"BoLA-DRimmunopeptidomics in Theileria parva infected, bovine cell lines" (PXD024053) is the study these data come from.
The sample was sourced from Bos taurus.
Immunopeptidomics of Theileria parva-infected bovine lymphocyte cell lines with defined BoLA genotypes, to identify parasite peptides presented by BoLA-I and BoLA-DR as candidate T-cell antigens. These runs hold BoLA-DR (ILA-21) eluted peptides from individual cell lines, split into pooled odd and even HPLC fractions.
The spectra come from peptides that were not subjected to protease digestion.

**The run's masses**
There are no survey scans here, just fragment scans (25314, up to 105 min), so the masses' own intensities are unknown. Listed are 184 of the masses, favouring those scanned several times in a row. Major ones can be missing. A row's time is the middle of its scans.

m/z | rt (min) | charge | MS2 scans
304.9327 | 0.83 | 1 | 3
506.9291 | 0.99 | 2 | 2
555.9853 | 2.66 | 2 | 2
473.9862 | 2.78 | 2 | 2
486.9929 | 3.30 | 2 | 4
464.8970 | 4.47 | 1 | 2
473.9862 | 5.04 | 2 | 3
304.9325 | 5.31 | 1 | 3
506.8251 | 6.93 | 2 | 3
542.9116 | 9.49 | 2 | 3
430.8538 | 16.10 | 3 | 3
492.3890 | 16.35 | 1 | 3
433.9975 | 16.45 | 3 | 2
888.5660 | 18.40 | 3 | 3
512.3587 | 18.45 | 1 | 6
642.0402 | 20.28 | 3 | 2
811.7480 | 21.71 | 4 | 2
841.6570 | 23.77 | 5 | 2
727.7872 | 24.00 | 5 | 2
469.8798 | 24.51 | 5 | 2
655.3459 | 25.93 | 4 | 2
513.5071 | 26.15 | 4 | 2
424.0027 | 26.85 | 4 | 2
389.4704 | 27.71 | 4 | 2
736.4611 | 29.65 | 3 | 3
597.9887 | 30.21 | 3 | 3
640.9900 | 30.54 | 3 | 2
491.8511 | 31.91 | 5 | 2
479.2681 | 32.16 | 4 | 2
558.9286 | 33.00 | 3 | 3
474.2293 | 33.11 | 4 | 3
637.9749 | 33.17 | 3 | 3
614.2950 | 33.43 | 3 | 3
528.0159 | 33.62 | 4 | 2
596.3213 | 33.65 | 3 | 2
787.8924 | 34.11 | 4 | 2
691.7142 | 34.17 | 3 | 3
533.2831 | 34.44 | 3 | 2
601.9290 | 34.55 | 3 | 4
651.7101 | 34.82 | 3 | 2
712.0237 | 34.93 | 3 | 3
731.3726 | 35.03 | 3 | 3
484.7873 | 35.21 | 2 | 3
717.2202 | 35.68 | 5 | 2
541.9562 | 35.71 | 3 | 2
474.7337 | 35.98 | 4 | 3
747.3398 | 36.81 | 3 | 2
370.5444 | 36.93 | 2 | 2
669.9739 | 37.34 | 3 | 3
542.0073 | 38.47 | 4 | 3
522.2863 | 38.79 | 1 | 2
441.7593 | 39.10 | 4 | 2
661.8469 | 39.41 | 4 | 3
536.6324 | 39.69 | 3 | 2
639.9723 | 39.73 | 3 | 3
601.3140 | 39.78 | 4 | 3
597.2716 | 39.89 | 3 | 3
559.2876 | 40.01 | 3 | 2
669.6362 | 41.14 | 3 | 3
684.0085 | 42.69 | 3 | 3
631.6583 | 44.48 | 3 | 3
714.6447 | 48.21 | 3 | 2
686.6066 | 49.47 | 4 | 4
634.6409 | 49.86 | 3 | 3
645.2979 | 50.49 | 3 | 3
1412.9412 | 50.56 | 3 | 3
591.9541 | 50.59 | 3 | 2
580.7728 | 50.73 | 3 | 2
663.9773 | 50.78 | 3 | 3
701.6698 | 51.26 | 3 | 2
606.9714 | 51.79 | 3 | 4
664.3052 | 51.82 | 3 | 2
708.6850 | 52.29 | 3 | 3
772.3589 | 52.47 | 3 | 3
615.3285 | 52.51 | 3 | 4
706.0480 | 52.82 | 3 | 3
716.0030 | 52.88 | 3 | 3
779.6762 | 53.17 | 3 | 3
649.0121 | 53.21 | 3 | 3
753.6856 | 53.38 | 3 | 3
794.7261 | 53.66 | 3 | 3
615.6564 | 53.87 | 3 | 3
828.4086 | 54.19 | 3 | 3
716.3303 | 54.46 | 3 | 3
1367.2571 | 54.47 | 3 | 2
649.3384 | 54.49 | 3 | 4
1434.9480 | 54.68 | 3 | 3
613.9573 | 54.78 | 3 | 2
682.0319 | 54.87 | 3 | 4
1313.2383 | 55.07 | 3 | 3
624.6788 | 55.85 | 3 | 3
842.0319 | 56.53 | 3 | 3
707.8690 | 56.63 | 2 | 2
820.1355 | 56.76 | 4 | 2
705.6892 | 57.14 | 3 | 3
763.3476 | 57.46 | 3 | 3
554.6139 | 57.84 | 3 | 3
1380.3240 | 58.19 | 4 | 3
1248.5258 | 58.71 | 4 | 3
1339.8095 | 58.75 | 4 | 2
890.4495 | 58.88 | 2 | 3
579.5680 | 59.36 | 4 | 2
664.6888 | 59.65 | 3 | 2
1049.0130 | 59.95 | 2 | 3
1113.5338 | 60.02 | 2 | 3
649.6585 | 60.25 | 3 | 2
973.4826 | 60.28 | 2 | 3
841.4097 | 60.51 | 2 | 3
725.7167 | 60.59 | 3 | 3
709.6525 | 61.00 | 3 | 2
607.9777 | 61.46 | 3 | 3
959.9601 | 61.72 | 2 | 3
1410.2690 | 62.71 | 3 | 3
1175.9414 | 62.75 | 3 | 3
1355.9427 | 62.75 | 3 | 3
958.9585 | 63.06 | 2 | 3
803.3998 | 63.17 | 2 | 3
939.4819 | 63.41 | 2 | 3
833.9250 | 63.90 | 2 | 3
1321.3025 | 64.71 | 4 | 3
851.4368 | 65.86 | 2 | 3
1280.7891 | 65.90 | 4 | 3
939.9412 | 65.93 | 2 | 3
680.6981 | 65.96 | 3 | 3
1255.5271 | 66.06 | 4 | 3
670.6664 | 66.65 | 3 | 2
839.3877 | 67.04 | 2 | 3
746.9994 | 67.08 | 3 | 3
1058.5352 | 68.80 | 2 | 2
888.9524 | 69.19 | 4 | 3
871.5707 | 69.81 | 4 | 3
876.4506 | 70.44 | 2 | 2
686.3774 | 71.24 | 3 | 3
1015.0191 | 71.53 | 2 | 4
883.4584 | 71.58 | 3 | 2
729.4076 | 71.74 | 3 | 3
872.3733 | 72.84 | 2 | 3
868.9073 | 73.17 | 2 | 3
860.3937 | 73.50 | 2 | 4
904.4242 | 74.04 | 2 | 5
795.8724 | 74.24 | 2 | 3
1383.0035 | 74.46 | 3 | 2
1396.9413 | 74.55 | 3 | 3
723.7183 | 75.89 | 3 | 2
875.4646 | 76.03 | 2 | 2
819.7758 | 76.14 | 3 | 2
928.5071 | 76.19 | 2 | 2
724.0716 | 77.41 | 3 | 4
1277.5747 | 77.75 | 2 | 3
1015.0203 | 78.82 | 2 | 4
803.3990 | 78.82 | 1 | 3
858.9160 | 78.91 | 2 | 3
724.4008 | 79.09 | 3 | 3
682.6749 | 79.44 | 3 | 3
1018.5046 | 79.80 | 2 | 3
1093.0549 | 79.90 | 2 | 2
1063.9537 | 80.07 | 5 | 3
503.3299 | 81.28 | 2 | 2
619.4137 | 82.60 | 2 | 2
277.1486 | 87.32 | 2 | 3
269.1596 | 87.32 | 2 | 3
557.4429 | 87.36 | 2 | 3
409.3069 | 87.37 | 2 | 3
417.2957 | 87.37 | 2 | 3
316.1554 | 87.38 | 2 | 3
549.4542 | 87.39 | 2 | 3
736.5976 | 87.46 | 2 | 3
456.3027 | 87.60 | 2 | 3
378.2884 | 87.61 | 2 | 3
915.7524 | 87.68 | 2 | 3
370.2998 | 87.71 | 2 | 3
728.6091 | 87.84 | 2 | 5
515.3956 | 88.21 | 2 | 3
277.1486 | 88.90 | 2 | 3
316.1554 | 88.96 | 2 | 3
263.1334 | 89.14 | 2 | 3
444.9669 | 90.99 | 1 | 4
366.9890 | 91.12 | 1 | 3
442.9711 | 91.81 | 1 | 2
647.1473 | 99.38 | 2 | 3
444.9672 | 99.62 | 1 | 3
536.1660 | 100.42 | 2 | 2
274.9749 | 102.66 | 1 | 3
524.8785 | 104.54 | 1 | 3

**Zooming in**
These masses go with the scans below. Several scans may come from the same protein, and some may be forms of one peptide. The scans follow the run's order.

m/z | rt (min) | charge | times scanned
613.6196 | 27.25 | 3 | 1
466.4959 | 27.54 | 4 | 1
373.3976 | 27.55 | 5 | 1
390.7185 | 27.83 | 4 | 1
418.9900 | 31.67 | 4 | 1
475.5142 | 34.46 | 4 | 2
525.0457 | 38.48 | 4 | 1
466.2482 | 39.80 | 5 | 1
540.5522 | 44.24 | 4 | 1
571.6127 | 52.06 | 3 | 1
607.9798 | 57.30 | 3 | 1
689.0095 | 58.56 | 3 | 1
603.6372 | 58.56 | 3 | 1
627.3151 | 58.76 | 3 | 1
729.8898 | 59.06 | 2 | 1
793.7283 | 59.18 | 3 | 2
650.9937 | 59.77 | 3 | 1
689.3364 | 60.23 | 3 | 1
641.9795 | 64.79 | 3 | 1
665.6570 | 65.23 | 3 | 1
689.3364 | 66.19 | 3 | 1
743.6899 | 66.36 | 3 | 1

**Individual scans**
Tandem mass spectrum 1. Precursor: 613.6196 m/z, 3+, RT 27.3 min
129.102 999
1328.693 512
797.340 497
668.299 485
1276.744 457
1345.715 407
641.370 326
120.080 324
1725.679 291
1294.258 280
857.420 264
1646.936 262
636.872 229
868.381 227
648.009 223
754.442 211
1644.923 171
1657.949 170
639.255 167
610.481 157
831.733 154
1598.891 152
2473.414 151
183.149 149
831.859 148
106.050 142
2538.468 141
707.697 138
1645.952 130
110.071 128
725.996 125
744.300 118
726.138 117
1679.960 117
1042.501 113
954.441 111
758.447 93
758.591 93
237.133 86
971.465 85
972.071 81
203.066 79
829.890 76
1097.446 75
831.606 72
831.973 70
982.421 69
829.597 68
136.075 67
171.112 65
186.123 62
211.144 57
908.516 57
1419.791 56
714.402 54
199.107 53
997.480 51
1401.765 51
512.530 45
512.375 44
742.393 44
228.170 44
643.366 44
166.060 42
Fragment annotation: imm(Y) = 136.075 | y5 = 668.299 | a6 = 714.402 | b6 = 742.393 | y6 = 797.340 | b7 = 857.420 | y7 = 868.381 | b8-NH3 = 954.441 | b8 = 971.465 | y8 = 982.421 | b9 = 1042.501 | y9 = 1097.446
Suggested sequence: RKWEAADNAESERNY
Certainty: 0.90
Could also be: none
Source protein: a variant or close relative of MHC class I antigen (A0A7S6SPV5)

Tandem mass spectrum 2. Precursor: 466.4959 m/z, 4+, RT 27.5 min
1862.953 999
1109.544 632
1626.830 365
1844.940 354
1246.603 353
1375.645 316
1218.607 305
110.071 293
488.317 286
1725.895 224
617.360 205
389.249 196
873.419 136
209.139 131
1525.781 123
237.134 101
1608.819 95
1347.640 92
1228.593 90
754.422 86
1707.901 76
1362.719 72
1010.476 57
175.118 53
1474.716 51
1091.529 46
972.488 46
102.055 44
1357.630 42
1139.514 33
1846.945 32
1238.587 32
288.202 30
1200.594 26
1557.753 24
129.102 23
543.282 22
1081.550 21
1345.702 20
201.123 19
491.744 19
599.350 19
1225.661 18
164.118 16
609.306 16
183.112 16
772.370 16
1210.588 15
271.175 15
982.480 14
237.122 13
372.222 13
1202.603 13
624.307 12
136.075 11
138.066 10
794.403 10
Fragment annotation: imm(E) = 102.055 | imm(H) = 110.071 | y1 = 175.118 | internal VT-H2O = 183.112 | internal VT = 201.123 | internal HV-CO = 209.139 | internal HV = 237.134 | y2-NH3 = 271.175 | y2 = 288.202 | y3-NH3 = 372.222 | y3 = 389.249 | y4 = 488.317 | y5-H2O = 599.350 | y5 = 617.360 | y6 = 754.422 | a10 = 1081.550 | b10-H2O = 1091.529 | b10 = 1109.544 | a11 = 1218.607 | b11-H2O = 1228.593 | b11 = 1246.603 | b12-H2O = 1357.630 | b12 = 1375.645 | b13 = 1474.716 | b14-H2O = 1557.753 | precursor = 1862.953
Suggested sequence: AHVTHHPISEHEVTLR
Certainty: 0.90
Could also be: none
Source protein: a variant or close relative of MHC class I antigen (A0A7S6SPV5)

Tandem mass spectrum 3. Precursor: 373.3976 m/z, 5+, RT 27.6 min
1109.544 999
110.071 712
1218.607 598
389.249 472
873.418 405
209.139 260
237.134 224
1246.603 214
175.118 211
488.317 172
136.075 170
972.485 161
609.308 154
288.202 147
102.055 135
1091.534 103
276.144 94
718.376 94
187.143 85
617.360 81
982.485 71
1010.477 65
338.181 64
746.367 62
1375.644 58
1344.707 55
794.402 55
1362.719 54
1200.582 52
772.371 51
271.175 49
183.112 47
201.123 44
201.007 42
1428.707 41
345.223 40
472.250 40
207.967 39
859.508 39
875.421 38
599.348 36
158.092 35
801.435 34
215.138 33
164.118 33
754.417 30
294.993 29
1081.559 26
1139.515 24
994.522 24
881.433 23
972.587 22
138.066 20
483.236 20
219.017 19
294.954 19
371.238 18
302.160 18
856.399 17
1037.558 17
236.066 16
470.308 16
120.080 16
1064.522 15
The same neutral mass as scan 2, in a different charge state and at about the same time. Recurring here: that scan's b11, b12, y1, y2, y3, y4, y5 and y6.
Fragment annotation: imm(E) = 102.055 | imm(H) = 110.071 | y1-NH3 = 158.092 | y1 = 175.118 | internal VT-H2O = 183.112 | internal TL-CO = 187.143 | internal VT = 201.123 | internal HV-CO = 209.139 | internal TL = 215.138 | internal HV = 237.134 | y2-NH3 = 271.175 | y2 = 288.202 | internal HVT = 338.181 | y3-H2O = 371.238 | y3 = 389.249 | y4-H2O = 470.308 | y4 = 488.317 | y5-H2O = 599.348 | y5 = 617.360 | y6 = 754.417 | b10-H2O = 1091.534 | b10 = 1109.544 | a11 = 1218.607 | b11 = 1246.603 | b12 = 1375.644
Suggested sequence: AHVTHHPISEHEVTLR
Certainty: 0.90
Could also be: none
Source protein: a variant or close relative of MHC class I antigen (A0A7S6SPV5)

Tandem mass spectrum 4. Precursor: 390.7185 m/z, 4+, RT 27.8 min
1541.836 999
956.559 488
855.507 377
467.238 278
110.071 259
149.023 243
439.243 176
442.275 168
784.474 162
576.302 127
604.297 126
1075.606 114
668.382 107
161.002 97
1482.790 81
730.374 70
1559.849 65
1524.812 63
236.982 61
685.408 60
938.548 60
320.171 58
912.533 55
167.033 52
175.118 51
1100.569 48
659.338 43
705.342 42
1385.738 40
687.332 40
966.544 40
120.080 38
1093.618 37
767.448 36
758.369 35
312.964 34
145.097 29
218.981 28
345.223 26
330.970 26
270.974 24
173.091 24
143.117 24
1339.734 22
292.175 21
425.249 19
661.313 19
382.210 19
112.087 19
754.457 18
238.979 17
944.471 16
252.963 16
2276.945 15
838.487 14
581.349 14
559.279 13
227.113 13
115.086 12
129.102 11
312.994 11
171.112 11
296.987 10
Fragment annotation: imm(H) = 110.071 | imm(R-NH3) = 112.087 | imm(F) = 120.080 | internal AV-CO = 143.117 | internal TA-CO = 145.097 | internal AV = 171.112 | internal TA = 173.091 | y1 = 175.118 | a2 = 292.175 | b2 = 320.171 | y3 = 345.223 | y4-NH3 = 425.249 | a3 = 439.243 | y4 = 442.275 | b3 = 467.238 | a4 = 576.302 | y5-NH3 = 581.349 | b4 = 604.297 | y6-NH3 = 668.382 | y6 = 685.408 | b5-H2O = 687.332 | b5 = 705.342 | b6-H2O = 758.369 | y7-NH3 = 767.448 | y7 = 784.474 | y8-NH3 = 838.487 | y8 = 855.507 | y9-H2O = 938.548 | b8-H2O = 944.471 | y9 = 956.559 | y10-H2O = 1075.606 | y10 = 1093.618 | b9-H2O = 1100.569 | b12 = 1385.738 | precursor = 1559.849
Suggested sequence: RYFHTAVSRPGLR
Certainty: 0.99
Could also be: none
Source protein: a variant or close relative of MHC class I antigen (A0A7S6SPV5)

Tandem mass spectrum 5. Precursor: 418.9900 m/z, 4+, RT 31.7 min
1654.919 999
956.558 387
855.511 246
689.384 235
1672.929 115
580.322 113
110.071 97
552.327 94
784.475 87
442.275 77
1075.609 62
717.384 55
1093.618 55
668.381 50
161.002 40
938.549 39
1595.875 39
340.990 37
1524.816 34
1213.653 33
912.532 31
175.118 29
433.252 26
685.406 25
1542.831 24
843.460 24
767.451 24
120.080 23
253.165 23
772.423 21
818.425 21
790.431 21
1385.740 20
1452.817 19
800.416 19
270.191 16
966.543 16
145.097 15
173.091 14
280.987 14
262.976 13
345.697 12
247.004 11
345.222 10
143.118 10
Against scan 4, the neutral mass is about 113.09 Da heavier. The peaks in common include scan 4's y1, y3, y4, y6, y7, y8, y9 and y10. Shifted by that mass: scan 4's b2 to 433.252 (b3 here), b3 to 580.322 (b4 here), b4 to 717.384 (b5 here), b5 to 818.425 (b6 here).
Fragment annotation: imm(H) = 110.071 | imm(F) = 120.080 | internal TA-CO = 145.097 | internal TA = 173.091 | y1 = 175.118 | b2-NH3 = 253.165 | b2 = 270.191 | y3 = 345.222 | b3 = 433.252 | y4 = 442.275 | a4 = 552.327 | b4 = 580.322 | y6-NH3 = 668.381 | y6 = 685.406 | a5 = 689.384 | b5 = 717.384 | y7-NH3 = 767.451 | y7 = 784.475 | a6 = 790.431 | b6-H2O = 800.416 | b6 = 818.425 | y8 = 855.511 | y9-H2O = 938.549 | y9 = 956.558 | y10-H2O = 1075.609 | y10 = 1093.618 | b10-H2O = 1213.653 | b12 = 1385.740 | y13-NH3 = 1542.831 | precursor = 1672.929
Suggested sequence: LRYFHTAVSRPGLR
Certainty: 0.99
Could also be: none
Source protein: a variant or close relative of MHC class I antigen (A0A7S6SPV5)

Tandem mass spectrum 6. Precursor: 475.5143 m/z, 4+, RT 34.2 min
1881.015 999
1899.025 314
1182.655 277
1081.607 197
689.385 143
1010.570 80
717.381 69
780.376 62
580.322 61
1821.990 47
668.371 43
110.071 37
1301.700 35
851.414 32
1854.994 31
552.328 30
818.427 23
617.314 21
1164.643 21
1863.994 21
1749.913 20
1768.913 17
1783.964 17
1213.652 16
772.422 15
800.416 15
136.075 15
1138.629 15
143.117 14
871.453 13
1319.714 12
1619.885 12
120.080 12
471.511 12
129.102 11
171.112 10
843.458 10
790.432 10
Compared with scan 5, the neutral mass is about 226.10 Da heavier. Shared peaks include that scan's b4, b5 and b6. Moved by the same mass: that scan's y4 to 668.371 (y6 here), y7 to 1010.570 (y9 here), y8 to 1081.607 (y10 here), y9 to 1182.655 (y11 here), y10 to 1319.714 (y12 here).
Fragment annotation: imm(H) = 110.071 | imm(F) = 120.080 | imm(Y) = 136.075 | a4 = 552.328 | b4 = 580.322 | y6 = 668.371 | a5 = 689.385 | b5 = 717.381 | a6 = 790.432 | b6-H2O = 800.416 | b6 = 818.427 | b7-H2O = 871.453 | y9 = 1010.570 | y10 = 1081.607 | y11-H2O = 1164.643 | y11 = 1182.655 | b10-H2O = 1213.652 | y12-H2O = 1301.700 | y12 = 1319.714 | y15-NH3 = 1768.913 | b15 = 1783.964 | precursor = 1899.025
Suggested sequence: LRYFHTAVSRPGLREP
Certainty: 0.90
Could also be: none
Source protein: a variant or close relative of MHC class I antigen (A0A7S6SPV5)

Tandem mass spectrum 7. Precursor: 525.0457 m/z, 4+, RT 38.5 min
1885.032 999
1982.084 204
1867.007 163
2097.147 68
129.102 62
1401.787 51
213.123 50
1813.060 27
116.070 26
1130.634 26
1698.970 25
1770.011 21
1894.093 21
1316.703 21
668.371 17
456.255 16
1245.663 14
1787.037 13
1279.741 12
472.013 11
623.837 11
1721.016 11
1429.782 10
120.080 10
Fragment annotation: y1 = 116.070 | y2 = 213.123 | internal LRAD = 456.255 | y6 = 668.371 | b9 = 1130.634 | b10 = 1245.663 | b11 = 1316.703 | a12 = 1401.787 | b12 = 1429.782 | b14 = 1698.970 | b15 = 1770.011 | b16-H2O = 1867.007 | b16 = 1885.032 | b17 = 1982.084 | precursor = 2097.147
Suggested sequence: LRRYLENGKDALLRADPP
Certainty: 0.90
Could also be: none
Source protein: a variant or close relative of MHC class I antigen (A0A7S6SPV5)

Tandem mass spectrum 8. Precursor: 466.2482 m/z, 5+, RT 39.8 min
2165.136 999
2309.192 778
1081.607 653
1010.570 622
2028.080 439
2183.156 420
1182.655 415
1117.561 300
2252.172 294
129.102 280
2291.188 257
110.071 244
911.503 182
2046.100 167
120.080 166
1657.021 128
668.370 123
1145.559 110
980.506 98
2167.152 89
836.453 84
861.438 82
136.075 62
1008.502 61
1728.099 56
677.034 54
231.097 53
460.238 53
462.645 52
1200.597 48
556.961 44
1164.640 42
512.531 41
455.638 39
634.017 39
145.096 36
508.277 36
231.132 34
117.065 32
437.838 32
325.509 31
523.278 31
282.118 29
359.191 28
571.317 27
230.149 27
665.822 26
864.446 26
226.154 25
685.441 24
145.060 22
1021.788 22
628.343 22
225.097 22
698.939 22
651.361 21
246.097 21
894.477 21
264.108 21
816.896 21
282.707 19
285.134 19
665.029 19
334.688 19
Compared with scan 6, this peptide measures about 428.18 Da heavier. Recurring here: that scan's y6, y9, y10 and y11. Shifted by that mass: scan 6's b4 to 1008.502 (b8 here), b5 to 1145.559 (b9 here).
Fragment annotation: imm(H) = 110.071 | a2 = 117.065 | imm(F) = 120.080 | imm(Y) = 136.075 | b2 = 145.060 | internal SH = 225.097 | b3-H2O = 264.108 | b3 = 282.118 | internal HF = 285.134 | y6^2 = 334.688 | internal TAVS = 359.191 | precursor-H2O^5 = 462.645 | y5 = 571.317 | y12-H2O^2 = 651.361 | y6 = 668.370 | b7 = 861.438 | y8-NH3 = 894.477 | y8 = 911.503 | a8 = 980.506 | b8 = 1008.502 | y9 = 1010.570 | y10 = 1081.607 | a9 = 1117.561 | b9 = 1145.559 | y11-H2O = 1164.640 | y11 = 1182.655 | y17-H2O = 2028.080 | y17 = 2046.100 | y18-H2O = 2165.136 | y18 = 2183.156 | y19-H2O = 2252.172
Suggested sequence: GSHFLRYFHTAVSRPGLREP
Certainty: 0.99
Could also be: none
Source protein: a variant or close relative of MHC class I antigen (A0A7S6SPV5)

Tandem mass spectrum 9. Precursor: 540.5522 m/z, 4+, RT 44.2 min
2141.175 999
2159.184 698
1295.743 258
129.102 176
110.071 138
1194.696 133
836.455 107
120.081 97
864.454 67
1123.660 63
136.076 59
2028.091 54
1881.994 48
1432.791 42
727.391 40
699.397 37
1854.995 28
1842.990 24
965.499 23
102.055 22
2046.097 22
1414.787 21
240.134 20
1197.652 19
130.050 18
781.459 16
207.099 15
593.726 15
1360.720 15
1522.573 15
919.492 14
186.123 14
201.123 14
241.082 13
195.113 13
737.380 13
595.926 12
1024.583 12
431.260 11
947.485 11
Fragment annotation: imm(E) = 102.055 | imm(H) = 110.071 | imm(F) = 120.081 | imm(Y) = 136.076 | a5 = 699.397 | b5 = 727.391 | y7 = 781.459 | a6 = 836.455 | b6 = 864.454 | b7-H2O = 947.485 | b7 = 965.499 | y9 = 1024.583 | y10 = 1123.660 | y11 = 1194.696 | y12 = 1295.743 | b11-H2O = 1360.720 | y13-H2O = 1414.787 | y13 = 1432.791 | y16-NH3 = 1881.994 | b17 = 2028.091 | precursor = 2159.184
Suggested sequence: FLRYFHTAVSRPGLREPL
Certainty: 0.90
Could also be: none
Source protein: a variant or close relative of MHC class I antigen (A0A7S6SPV5)

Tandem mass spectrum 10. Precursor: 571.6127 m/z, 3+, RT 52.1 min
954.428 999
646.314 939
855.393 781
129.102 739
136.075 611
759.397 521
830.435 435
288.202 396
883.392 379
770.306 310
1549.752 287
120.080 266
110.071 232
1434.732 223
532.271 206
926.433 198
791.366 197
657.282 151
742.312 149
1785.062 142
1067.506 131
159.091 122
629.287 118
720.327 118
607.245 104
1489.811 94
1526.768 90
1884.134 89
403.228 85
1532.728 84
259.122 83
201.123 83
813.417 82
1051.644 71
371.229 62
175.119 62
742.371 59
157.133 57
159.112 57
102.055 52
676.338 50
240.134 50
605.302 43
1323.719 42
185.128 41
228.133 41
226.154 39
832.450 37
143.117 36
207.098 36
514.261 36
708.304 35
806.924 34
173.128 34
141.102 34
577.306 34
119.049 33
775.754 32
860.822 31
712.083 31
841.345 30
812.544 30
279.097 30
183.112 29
Fragment annotation: imm(E) = 102.055 | imm(Y) = 136.075 | internal LA-CO = 157.133 | y1 = 175.119 | internal LA = 185.128 | internal LN = 228.133 | b2 = 279.097 | y2 = 288.202 | y3 = 403.228 | y4-H2O = 514.261 | y4 = 532.271 | b5 = 607.245 | y5-NH3 = 629.287 | y5 = 646.314 | a6 = 742.312 | y6-NH3 = 742.371 | y6 = 759.397 | b6 = 770.306 | y7 = 830.435 | a7 = 855.393 | b7 = 883.392 | a8 = 926.433 | b8 = 954.428 | b9 = 1067.506 | y12 = 1434.732 | y13-NH3 = 1532.728 | y13 = 1549.752
Suggested sequence: YDGRDYLALNEDLR
Certainty: 0.50
Could also be: YDGRDYIALNEDLR (0.50)
Source protein: MHC class I antigen (A0A7S6SPV5)

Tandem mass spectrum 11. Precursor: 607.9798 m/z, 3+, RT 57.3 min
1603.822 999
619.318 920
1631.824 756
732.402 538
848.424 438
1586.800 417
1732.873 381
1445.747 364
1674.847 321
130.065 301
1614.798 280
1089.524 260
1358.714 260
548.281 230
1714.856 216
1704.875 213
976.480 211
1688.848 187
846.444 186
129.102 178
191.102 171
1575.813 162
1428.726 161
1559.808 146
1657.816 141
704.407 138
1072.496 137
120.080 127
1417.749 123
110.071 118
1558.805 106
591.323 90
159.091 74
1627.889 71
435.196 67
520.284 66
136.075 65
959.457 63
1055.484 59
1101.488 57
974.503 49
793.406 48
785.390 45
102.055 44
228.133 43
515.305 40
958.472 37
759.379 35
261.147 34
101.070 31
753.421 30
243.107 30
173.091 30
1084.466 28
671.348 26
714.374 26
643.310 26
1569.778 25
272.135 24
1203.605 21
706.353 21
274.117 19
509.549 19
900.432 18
Fragment annotation: imm(Q) = 101.070 | imm(Y) = 136.075 | imm(W) = 159.091 | y2-H2O = 173.091 | y2 = 191.102 | internal LN = 228.133 | internal NQ = 243.107 | b2 = 272.135 | internal SW = 274.117 | b3 = 435.196 | a4 = 520.284 | b4 = 548.281 | a5 = 591.323 | b5 = 619.318 | b11-NH3^2 = 671.348 | a6 = 704.407 | b12-H2O^2 = 714.374 | b6 = 732.402 | b7 = 846.444 | y7 = 848.424 | y8-H2O = 958.472 | y8-NH3 = 959.457 | b8 = 974.503 | y8 = 976.480 | b9-NH3 = 1072.496 | b9 = 1089.524 | y10 = 1203.605 | b11 = 1358.714 | a12 = 1417.749 | b12-NH3 = 1428.726 | b12 = 1445.747 | a13 = 1603.822 | b13-NH3 = 1614.798 | b13 = 1631.824 | a14 = 1704.875 | b14-H2O = 1714.856 | b14 = 1732.873
Suggested sequence: RDYIALNQDLRSWTA
Certainty: 0.99
Could also be: none
Source protein: a variant or close relative of MHC class I antigen (A0A7S6SPV5)

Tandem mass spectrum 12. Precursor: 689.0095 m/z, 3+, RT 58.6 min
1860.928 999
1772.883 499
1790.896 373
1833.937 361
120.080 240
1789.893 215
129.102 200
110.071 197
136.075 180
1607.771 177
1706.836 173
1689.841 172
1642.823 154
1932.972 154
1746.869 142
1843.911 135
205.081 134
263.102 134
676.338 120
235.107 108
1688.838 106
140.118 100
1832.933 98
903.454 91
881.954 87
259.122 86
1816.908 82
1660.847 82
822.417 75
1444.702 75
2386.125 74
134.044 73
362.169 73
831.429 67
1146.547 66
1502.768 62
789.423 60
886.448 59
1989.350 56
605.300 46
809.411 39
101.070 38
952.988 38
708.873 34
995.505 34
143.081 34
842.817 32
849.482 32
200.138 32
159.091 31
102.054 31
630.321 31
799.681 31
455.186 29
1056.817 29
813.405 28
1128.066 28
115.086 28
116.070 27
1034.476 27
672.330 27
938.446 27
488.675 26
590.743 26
Fragment annotation: imm(Q) = 101.070 | internal AA-CO = 115.086 | y1 = 134.044 | imm(Y) = 136.075 | internal AA = 143.081 | imm(W) = 159.091 | y2 = 205.081 | b5 = 605.300 | b11^2 = 630.321 | b6 = 676.338 | b7 = 789.423 | b10 = 1146.547 | b13 = 1502.768 | a14 = 1660.847 | b14 = 1688.838 | b14 isotope = 1689.841 | b15 = 1789.893 | b15 isotope = 1790.896 | a16 = 1832.933 | b16-NH3 = 1843.911 | b16 = 1860.928
Suggested sequence: GRDYIALNQDLRSWTAAD
Certainty: 0.99
Could also be: none
Source protein: a variant or close relative of MHC class I antigen (A0A7S6SPV5)

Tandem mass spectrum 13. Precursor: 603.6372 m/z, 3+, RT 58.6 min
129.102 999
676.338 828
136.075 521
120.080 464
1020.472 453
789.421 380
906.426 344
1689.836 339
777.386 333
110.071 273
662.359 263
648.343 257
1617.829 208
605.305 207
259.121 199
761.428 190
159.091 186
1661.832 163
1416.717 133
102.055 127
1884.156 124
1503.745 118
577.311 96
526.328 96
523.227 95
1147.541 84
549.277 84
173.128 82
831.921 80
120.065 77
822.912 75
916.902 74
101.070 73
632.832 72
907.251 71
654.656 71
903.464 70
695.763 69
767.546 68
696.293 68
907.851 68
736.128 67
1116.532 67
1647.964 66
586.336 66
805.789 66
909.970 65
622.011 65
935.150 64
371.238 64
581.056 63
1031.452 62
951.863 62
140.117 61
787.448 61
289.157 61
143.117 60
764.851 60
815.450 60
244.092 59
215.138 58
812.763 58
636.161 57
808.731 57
Fragment annotation: y1-H2O = 102.055 | y1 = 120.065 | imm(Y) = 136.075 | imm(W) = 159.091 | internal NE = 244.092 | y4 = 549.277 | a5 = 577.311 | b5 = 605.305 | a6 = 648.343 | y5 = 662.359 | b6 = 676.338 | a7 = 761.428 | y6 = 777.386 | b7 = 789.421 | b8 = 903.464 | y7 = 906.426 | y8 = 1020.472 | y9-NH3 = 1116.532 | b10 = 1147.541 | b12 = 1416.717 | b13 = 1503.745 | a14 = 1661.832 | b14 = 1689.836
Suggested sequence: GRDYLALNEDLRSWT
Certainty: 0.50
Could also be: GRDYIALNEDLRSWT (0.50)
Source protein: MHC class I antigen (A0A7S6SPV5)

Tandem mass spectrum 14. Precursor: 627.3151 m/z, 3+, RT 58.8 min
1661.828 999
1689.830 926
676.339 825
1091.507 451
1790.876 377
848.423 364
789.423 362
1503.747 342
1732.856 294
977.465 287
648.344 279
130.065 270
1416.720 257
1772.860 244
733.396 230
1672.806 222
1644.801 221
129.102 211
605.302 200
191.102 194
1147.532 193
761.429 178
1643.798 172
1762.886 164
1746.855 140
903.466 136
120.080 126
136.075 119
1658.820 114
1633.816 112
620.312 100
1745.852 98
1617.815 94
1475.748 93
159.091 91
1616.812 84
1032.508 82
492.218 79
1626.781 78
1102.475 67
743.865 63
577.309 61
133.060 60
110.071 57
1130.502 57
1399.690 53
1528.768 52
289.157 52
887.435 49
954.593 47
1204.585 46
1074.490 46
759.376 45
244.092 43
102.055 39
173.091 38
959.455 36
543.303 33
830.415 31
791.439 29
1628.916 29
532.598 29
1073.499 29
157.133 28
Fragment annotation: imm(E) = 102.055 | imm(Y) = 136.075 | imm(W) = 159.091 | y2-H2O = 173.091 | y2 = 191.102 | internal NE = 244.092 | b4 = 492.218 | internal LRSW = 543.303 | a5 = 577.309 | b5 = 605.302 | y5 = 620.312 | a6 = 648.344 | b6 = 676.339 | y6 = 733.396 | b13-NH3^2 = 743.865 | a7 = 761.429 | b7 = 789.423 | y7-H2O = 830.415 | y7 = 848.423 | b15-NH3^2 = 887.435 | b8 = 903.466 | y8-H2O = 959.455 | y8 = 977.465 | b9 = 1032.508 | y9-H2O = 1073.499 | y9-NH3 = 1074.490 | y9 = 1091.507 | b10-NH3 = 1130.502 | b10 = 1147.532 | y10 = 1204.585 | b12-NH3 = 1399.690 | b12 = 1416.720 | a13 = 1475.748 | b13 = 1503.747 | a14 = 1661.828 | b14-NH3 = 1672.806 | b14 = 1689.830 | a15 = 1762.886 | b15-H2O = 1772.860 | b15 = 1790.876
Suggested sequence: GRDYLALNEDLRSWTA
Certainty: 0.50
Could also be: GRDYIALNEDLRSWTA (0.50)
Source protein: MHC class I antigen (A0A7S6SPV5)

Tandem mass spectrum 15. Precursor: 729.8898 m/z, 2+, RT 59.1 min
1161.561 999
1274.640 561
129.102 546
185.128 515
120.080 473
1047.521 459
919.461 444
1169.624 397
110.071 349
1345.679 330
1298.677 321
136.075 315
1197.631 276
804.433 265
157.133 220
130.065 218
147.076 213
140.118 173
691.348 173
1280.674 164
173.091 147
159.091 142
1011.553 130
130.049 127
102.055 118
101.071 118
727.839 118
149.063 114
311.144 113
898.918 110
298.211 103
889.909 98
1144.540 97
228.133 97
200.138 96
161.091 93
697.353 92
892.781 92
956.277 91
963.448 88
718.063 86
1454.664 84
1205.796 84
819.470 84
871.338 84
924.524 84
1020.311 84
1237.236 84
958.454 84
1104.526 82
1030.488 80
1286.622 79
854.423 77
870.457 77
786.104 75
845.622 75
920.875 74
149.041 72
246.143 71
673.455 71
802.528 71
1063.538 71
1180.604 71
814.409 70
Fragment annotation: imm(Q) = 101.071 | a2 = 157.133 | imm(W) = 159.091 | y2 = 161.091 | internal TA = 173.091 | b2 = 185.128 | internal LN-CO = 200.138 | internal LN = 228.133 | b3 = 298.211 | y6 = 691.348 | y7 = 804.433 | y8 = 919.461 | b8 = 924.524 | b9 = 1011.553 | y9-NH3 = 1030.488 | y9 = 1047.521 | y10-NH3 = 1144.540 | y10 = 1161.561 | b10-NH3 = 1180.604 | b10 = 1197.631 | y11 = 1274.640 | b11-H2O = 1280.674 | b11 = 1298.677 | y12 = 1345.679
Suggested sequence: IALNQDLRSWTAA
Certainty: 0.99
Could also be: none
Source protein: a variant or close relative of MHC class I antigen (A0A7S6SPV5)

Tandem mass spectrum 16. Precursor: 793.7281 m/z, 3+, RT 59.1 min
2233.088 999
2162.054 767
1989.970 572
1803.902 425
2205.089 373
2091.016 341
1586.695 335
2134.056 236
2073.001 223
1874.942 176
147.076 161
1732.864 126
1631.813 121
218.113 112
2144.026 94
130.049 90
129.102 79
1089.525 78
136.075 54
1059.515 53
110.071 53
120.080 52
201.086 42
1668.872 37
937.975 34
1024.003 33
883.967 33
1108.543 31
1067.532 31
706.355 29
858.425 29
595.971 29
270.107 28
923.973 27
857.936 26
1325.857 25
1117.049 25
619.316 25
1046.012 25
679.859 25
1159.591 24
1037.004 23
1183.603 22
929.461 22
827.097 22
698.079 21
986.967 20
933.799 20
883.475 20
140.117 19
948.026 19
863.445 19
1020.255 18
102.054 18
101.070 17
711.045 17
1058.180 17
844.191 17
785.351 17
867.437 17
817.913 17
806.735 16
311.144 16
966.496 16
Relative to scan 11, this peptide measures about 557.24 Da heavier. The peaks in common include that scan's b5, b9, b13 and b14.
Fragment annotation: imm(Q) = 101.070 | y1-NH3 = 130.049 | imm(Y) = 136.075 | y1 = 147.076 | y2-NH3 = 201.086 | y2 = 218.113 | b5 = 619.316 | b11^2 = 679.859 | b14-H2O^2 = 857.936 | b14-NH3^2 = 858.425 | b16-NH3^2 = 929.461 | b16^2 = 937.975 | b17-NH3^2 = 986.967 | b18-H2O^2 = 1037.004 | b18^2 = 1046.012 | b9 = 1089.525 | b20-NH3^2 = 1108.543 | b20^2 = 1117.049 | b13 = 1631.813 | b14 = 1732.864 | b15 = 1803.902 | b16 = 1874.942 | b17 = 1989.970 | b18-H2O = 2073.001 | b18 = 2091.016 | a19 = 2134.056 | b19-H2O = 2144.026 | b19 = 2162.054 | a20 = 2205.089 | b20 = 2233.088
Suggested sequence: RDYIALNQDLRSWTAADTAAQ
Certainty: 0.95
Could also be: none
Source protein: a variant or close relative of MHC class I antigen (A0A7S6SPV5)

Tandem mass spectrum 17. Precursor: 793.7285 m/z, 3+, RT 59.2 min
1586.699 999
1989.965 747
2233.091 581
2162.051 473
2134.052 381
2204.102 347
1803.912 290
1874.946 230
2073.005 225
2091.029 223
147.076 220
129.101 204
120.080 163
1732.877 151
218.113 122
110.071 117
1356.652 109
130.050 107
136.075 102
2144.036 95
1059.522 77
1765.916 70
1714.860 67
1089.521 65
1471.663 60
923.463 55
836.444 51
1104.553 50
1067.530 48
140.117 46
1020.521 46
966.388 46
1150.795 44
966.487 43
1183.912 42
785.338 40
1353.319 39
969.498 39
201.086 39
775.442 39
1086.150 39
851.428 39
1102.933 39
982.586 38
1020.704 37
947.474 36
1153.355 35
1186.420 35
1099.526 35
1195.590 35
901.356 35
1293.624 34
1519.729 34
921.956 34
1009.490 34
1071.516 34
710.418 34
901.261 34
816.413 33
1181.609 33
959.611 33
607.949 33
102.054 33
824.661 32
Fragment annotation: imm(E) = 102.054 | y1-NH3 = 130.050 | imm(Y) = 136.075 | y1 = 147.076 | y2-NH3 = 201.086 | y2 = 218.113 | b13^2 = 816.413 | b9-H2O = 1071.516 | b9 = 1089.521 | b14-H2O = 1714.860 | b14 = 1732.877 | b15 = 1803.912 | b16 = 1874.946 | b17 = 1989.965 | b18-H2O = 2073.005 | b18 = 2091.029 | a19 = 2134.052 | b19-H2O = 2144.036 | b19 = 2162.051 | b20 = 2233.091
Suggested sequence: RNYIALNEDLRSWTAADTAAQ
Certainty: 0.45
Could also be: RDYIALNQDLRSWTAADTAAQ (0.45)

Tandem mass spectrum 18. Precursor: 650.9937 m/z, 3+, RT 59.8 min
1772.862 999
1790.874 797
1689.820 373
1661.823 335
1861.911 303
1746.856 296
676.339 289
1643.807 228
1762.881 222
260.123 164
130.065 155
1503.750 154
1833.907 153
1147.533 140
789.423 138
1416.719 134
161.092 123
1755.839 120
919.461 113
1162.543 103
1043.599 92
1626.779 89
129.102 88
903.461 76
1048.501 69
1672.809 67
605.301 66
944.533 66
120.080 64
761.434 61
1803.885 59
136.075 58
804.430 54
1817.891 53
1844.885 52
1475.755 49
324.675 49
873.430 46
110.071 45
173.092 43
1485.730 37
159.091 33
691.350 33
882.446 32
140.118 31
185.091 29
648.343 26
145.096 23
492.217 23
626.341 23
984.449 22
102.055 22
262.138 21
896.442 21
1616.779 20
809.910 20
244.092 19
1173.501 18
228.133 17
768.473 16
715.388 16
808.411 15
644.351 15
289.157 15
Fragment annotation: imm(E) = 102.055 | imm(Y) = 136.075 | internal TA-CO = 145.096 | imm(W) = 159.091 | y2 = 161.092 | internal TA = 173.092 | internal LN = 228.133 | internal NE = 244.092 | y3 = 262.138 | b4 = 492.217 | b5 = 605.301 | a6 = 648.343 | b6 = 676.339 | y6 = 691.350 | b7 = 789.423 | y7 = 804.430 | b8 = 903.461 | y8 = 919.461 | y9 = 1048.501 | b10 = 1147.533 | y10 = 1162.543 | b12 = 1416.719 | a13 = 1475.755 | b13-H2O = 1485.730 | b13 = 1503.750 | a14 = 1661.823 | b14-NH3 = 1672.809 | b14 = 1689.820 | a15 = 1762.881 | b15-H2O = 1772.862 | b15 = 1790.874 | a16 = 1833.907 | b16-NH3 = 1844.885 | b16 = 1861.911
Suggested sequence: GRDYIALNEDLRSWTAA
Certainty: 0.50
Could also be: GRDYLALNEDLRSWTAA (0.50)
Source protein: MHC class I antigen (A0A7S6SPV5)

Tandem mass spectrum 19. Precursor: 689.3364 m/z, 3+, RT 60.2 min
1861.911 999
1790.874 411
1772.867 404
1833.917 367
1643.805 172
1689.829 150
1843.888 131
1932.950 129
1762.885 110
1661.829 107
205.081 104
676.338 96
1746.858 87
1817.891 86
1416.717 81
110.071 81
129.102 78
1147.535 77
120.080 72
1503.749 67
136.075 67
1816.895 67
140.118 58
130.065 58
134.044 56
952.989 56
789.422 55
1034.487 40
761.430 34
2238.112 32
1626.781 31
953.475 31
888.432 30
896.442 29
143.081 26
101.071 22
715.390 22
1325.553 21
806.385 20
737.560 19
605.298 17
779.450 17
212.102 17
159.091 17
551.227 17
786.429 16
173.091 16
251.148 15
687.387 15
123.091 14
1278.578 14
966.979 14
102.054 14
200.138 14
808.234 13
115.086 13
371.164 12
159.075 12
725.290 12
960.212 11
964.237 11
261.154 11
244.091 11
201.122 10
Fragment annotation: imm(E) = 102.054 | internal AA-CO = 115.086 | y1 = 134.044 | imm(Y) = 136.075 | internal AA = 143.081 | imm(W) = 159.091 | internal TA = 173.091 | y2 = 205.081 | internal NE = 244.091 | b5 = 605.298 | b6 = 676.338 | a7 = 761.430 | b7 = 789.422 | b17^2 = 966.979 | y9 = 1034.487 | b10 = 1147.535 | b12 = 1416.717 | b13 = 1503.749 | a14 = 1661.829 | b14 = 1689.829 | a15 = 1762.885 | b15-H2O = 1772.867 | b15 = 1790.874 | a16 = 1833.917 | b16-H2O = 1843.888 | b16 = 1861.911 | b17 = 1932.950
Suggested sequence: GRDYIALNEDLRSWTAAD
Certainty: 0.50
Could also be: GRDYLALNEDLRSWTAAD (0.50)
Source protein: MHC class I antigen (A0A7S6SPV5)

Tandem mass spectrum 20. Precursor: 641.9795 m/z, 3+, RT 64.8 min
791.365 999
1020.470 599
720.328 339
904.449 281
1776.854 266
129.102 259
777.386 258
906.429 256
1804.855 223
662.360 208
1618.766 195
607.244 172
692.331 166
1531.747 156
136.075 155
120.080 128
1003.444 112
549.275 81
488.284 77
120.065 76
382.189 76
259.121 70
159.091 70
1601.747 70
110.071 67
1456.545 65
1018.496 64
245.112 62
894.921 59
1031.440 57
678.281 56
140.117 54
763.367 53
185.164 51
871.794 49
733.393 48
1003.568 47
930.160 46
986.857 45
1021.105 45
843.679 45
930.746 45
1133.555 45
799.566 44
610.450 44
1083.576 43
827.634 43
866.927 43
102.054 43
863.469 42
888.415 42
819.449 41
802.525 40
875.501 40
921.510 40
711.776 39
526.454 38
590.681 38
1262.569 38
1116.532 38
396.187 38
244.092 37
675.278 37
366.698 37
Fragment annotation: y1-H2O = 102.054 | y1 = 120.065 | imm(Y) = 136.075 | imm(W) = 159.091 | internal NE = 244.092 | b7^2 = 396.187 | y4 = 549.275 | b5 = 607.244 | y5 = 662.360 | a6 = 692.331 | b6 = 720.328 | a7 = 763.367 | y6 = 777.386 | b7 = 791.365 | y7-H2O = 888.415 | b8 = 904.449 | y7 = 906.429 | y8-NH3 = 1003.444 | b9 = 1018.496 | y8 = 1020.470 | y9-NH3 = 1116.532 | y9 = 1133.555 | b11 = 1262.569 | b13 = 1531.747 | b14-NH3 = 1601.747 | b14 = 1618.766 | a15 = 1776.854 | b15 = 1804.855
Suggested sequence: DGRDYLALNEDLRSWT
Certainty: 0.50
Could also be: DGRDYIALNEDLRSWT (0.50)
Source protein: MHC class I antigen (A0A7S6SPV5)

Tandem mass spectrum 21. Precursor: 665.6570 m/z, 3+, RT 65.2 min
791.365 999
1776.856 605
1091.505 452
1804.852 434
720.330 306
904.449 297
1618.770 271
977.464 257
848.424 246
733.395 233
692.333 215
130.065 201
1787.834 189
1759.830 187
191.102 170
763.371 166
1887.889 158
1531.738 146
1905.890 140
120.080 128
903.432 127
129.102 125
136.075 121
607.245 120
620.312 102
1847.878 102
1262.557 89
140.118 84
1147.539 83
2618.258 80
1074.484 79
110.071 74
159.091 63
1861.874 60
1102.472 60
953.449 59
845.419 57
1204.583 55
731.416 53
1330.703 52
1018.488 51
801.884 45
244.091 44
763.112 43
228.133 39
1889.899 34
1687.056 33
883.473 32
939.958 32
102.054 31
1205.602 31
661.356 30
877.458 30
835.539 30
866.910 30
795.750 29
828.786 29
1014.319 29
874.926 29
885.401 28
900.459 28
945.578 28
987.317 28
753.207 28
Fragment annotation: imm(E) = 102.054 | imm(Y) = 136.075 | imm(W) = 159.091 | y2 = 191.102 | internal LN = 228.133 | internal NE = 244.091 | b5 = 607.245 | y5 = 620.312 | a6 = 692.333 | b6 = 720.330 | y6 = 733.395 | a7 = 763.371 | b7 = 791.365 | y7 = 848.424 | y15-NH3^2 = 903.432 | b8 = 904.449 | b16^2 = 953.449 | y8 = 977.464 | b9 = 1018.488 | y9-NH3 = 1074.484 | y9 = 1091.505 | b10 = 1147.539 | y10 = 1204.583 | b11 = 1262.557 | b13 = 1531.738 | b14 = 1618.770 | a15 = 1776.856 | b15-NH3 = 1787.834 | b15 = 1804.852 | b16-H2O = 1887.889 | b16 = 1905.890
Suggested sequence: DGRDYLALNEDLRSWTA
Certainty: 0.50
Could also be: DGRDYIALNEDLRSWTA (0.50)
Source protein: MHC class I antigen (A0A7S6SPV5)

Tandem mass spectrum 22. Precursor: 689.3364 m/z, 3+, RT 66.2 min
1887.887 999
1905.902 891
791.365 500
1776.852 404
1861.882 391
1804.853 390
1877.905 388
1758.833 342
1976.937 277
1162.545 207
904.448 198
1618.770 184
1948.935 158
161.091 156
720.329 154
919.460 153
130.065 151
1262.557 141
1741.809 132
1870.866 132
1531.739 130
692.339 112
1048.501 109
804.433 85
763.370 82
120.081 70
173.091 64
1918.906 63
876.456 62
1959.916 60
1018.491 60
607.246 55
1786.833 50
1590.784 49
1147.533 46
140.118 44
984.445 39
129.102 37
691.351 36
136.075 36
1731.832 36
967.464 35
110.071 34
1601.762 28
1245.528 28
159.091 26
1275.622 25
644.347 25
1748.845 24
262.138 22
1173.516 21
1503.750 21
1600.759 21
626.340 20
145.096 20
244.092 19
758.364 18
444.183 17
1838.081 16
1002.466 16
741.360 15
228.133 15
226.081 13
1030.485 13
Fragment annotation: imm(Y) = 136.075 | internal TA-CO = 145.096 | imm(W) = 159.091 | y2 = 161.091 | internal TA = 173.091 | internal NE-H2O = 226.081 | internal LN = 228.133 | internal NE = 244.092 | y3 = 262.138 | b4 = 444.183 | b5 = 607.246 | y6 = 691.351 | b6 = 720.329 | a7 = 763.370 | b7 = 791.365 | y7 = 804.433 | a8 = 876.456 | b8 = 904.448 | y8 = 919.460 | y17-NH3^2 = 967.464 | b9 = 1018.491 | y9-H2O = 1030.485 | y9 = 1048.501 | b10 = 1147.533 | y10 = 1162.545 | b11-NH3 = 1245.528 | b11 = 1262.557 | y11 = 1275.622 | a13 = 1503.750 | b13 = 1531.739 | a14 = 1590.784 | b14-H2O = 1600.759 | b14-NH3 = 1601.762 | b14 = 1618.770 | a15 = 1776.852 | b15-H2O = 1786.833 | b15 = 1804.853 | a16 = 1877.905 | b16-H2O = 1887.887 | b16 = 1905.902 | a17 = 1948.935 | b17-NH3 = 1959.916 | b17 = 1976.937
Suggested sequence: DGRDYIALNEDLRSWTAA
Certainty: 0.50
Could also be: DGRDYLALNEDLRSWTAA (0.50)
Source protein: MHC class I antigen (A0A7S6SPV5)

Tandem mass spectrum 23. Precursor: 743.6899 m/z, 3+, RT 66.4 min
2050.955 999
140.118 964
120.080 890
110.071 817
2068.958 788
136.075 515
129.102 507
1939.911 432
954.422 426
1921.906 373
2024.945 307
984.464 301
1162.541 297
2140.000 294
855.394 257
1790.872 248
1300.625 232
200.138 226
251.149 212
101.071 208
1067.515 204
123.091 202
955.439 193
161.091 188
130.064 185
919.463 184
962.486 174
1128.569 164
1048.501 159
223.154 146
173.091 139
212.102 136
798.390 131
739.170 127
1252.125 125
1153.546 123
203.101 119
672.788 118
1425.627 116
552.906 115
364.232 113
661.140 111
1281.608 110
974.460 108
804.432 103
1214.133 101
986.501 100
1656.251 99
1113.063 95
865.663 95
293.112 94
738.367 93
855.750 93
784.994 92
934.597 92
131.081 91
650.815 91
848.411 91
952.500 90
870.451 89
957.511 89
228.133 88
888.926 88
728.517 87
Fragment annotation: imm(Y) = 136.075 | y2 = 161.091 | y7 = 804.432 | y8 = 919.463 | b8 = 954.422 | b16^2 = 984.464 | y9 = 1048.501 | b9 = 1067.515 | y10 = 1162.541 | b12 = 1425.627 | b17-H2O = 2050.955 | b17 = 2068.958 | b18 = 2140.000
Suggested sequence: YDGRDYIALNEDLRSWTAA
Certainty: 0.45
Could also be: YDGRDYLALNEDLRSWTAA (0.45)
Source protein: MHC class I antigen (A0A7S6SPV5)

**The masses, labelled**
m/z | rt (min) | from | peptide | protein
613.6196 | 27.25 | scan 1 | RKWEAADNAESERNY | a variant or close relative of MHC class I antigen (A0A7S6SPV5)
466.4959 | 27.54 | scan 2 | AHVTHHPISEHEVTLR | a variant or close relative of MHC class I antigen (A0A7S6SPV5)
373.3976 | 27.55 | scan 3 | AHVTHHPISEHEVTLR | a variant or close relative of MHC class I antigen (A0A7S6SPV5)
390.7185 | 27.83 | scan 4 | RYFHTAVSRPGLR | a variant or close relative of MHC class I antigen (A0A7S6SPV5)
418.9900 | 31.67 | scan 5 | LRYFHTAVSRPGLR | a variant or close relative of MHC class I antigen (A0A7S6SPV5)
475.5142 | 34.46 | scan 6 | LRYFHTAVSRPGLREP | a variant or close relative of MHC class I antigen (A0A7S6SPV5)
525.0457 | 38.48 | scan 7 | LRRYLENGKDALLRADPP | a variant or close relative of MHC class I antigen (A0A7S6SPV5)
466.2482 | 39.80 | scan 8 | GSHFLRYFHTAVSRPGLREP | a variant or close relative of MHC class I antigen (A0A7S6SPV5)
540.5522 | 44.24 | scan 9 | FLRYFHTAVSRPGLREPL | a variant or close relative of MHC class I antigen (A0A7S6SPV5)
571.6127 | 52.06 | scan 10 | YDGRDYLALNEDLR (I or L uncertain) | MHC class I antigen (A0A7S6SPV5)
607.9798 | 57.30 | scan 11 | RDYIALNQDLRSWTA | a variant or close relative of MHC class I antigen (A0A7S6SPV5)
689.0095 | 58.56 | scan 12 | GRDYIALNQDLRSWTAAD | a variant or close relative of MHC class I antigen (A0A7S6SPV5)
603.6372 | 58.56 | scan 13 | GRDYLALNEDLRSWT (I or L uncertain) | MHC class I antigen (A0A7S6SPV5)
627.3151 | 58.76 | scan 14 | GRDYLALNEDLRSWTA (I or L uncertain) | MHC class I antigen (A0A7S6SPV5)
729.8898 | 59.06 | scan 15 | IALNQDLRSWTAA | a variant or close relative of MHC class I antigen (A0A7S6SPV5)
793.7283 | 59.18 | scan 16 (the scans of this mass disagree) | RDYIALNQDLRSWTAADTAAQ | a variant or close relative of MHC class I antigen (A0A7S6SPV5)
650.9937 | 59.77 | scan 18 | GRDYIALNEDLRSWTAA (I or L uncertain) | MHC class I antigen (A0A7S6SPV5)
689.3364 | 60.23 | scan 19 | GRDYIALNEDLRSWTAAD (I or L uncertain) | MHC class I antigen (A0A7S6SPV5)
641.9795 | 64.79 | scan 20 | DGRDYLALNEDLRSWT (I or L uncertain) | MHC class I antigen (A0A7S6SPV5)
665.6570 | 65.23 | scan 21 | DGRDYLALNEDLRSWTA (I or L uncertain) | MHC class I antigen (A0A7S6SPV5)
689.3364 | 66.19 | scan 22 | DGRDYIALNEDLRSWTAA (I or L uncertain) | MHC class I antigen (A0A7S6SPV5)
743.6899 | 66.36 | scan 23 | YDGRDYIALNEDLRSWTAA (I or L uncertain) | MHC class I antigen (A0A7S6SPV5)

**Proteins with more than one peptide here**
- Scans 1, 2, 3, 4, 5, 6, 7, 8, 9, 10, 11, 12, 13, 14, 15, 16, 18, 19, 20, 21, 22 and 23: 21 peptides of MHC class I antigen (A0A7S6SPV5) or of its close relatives.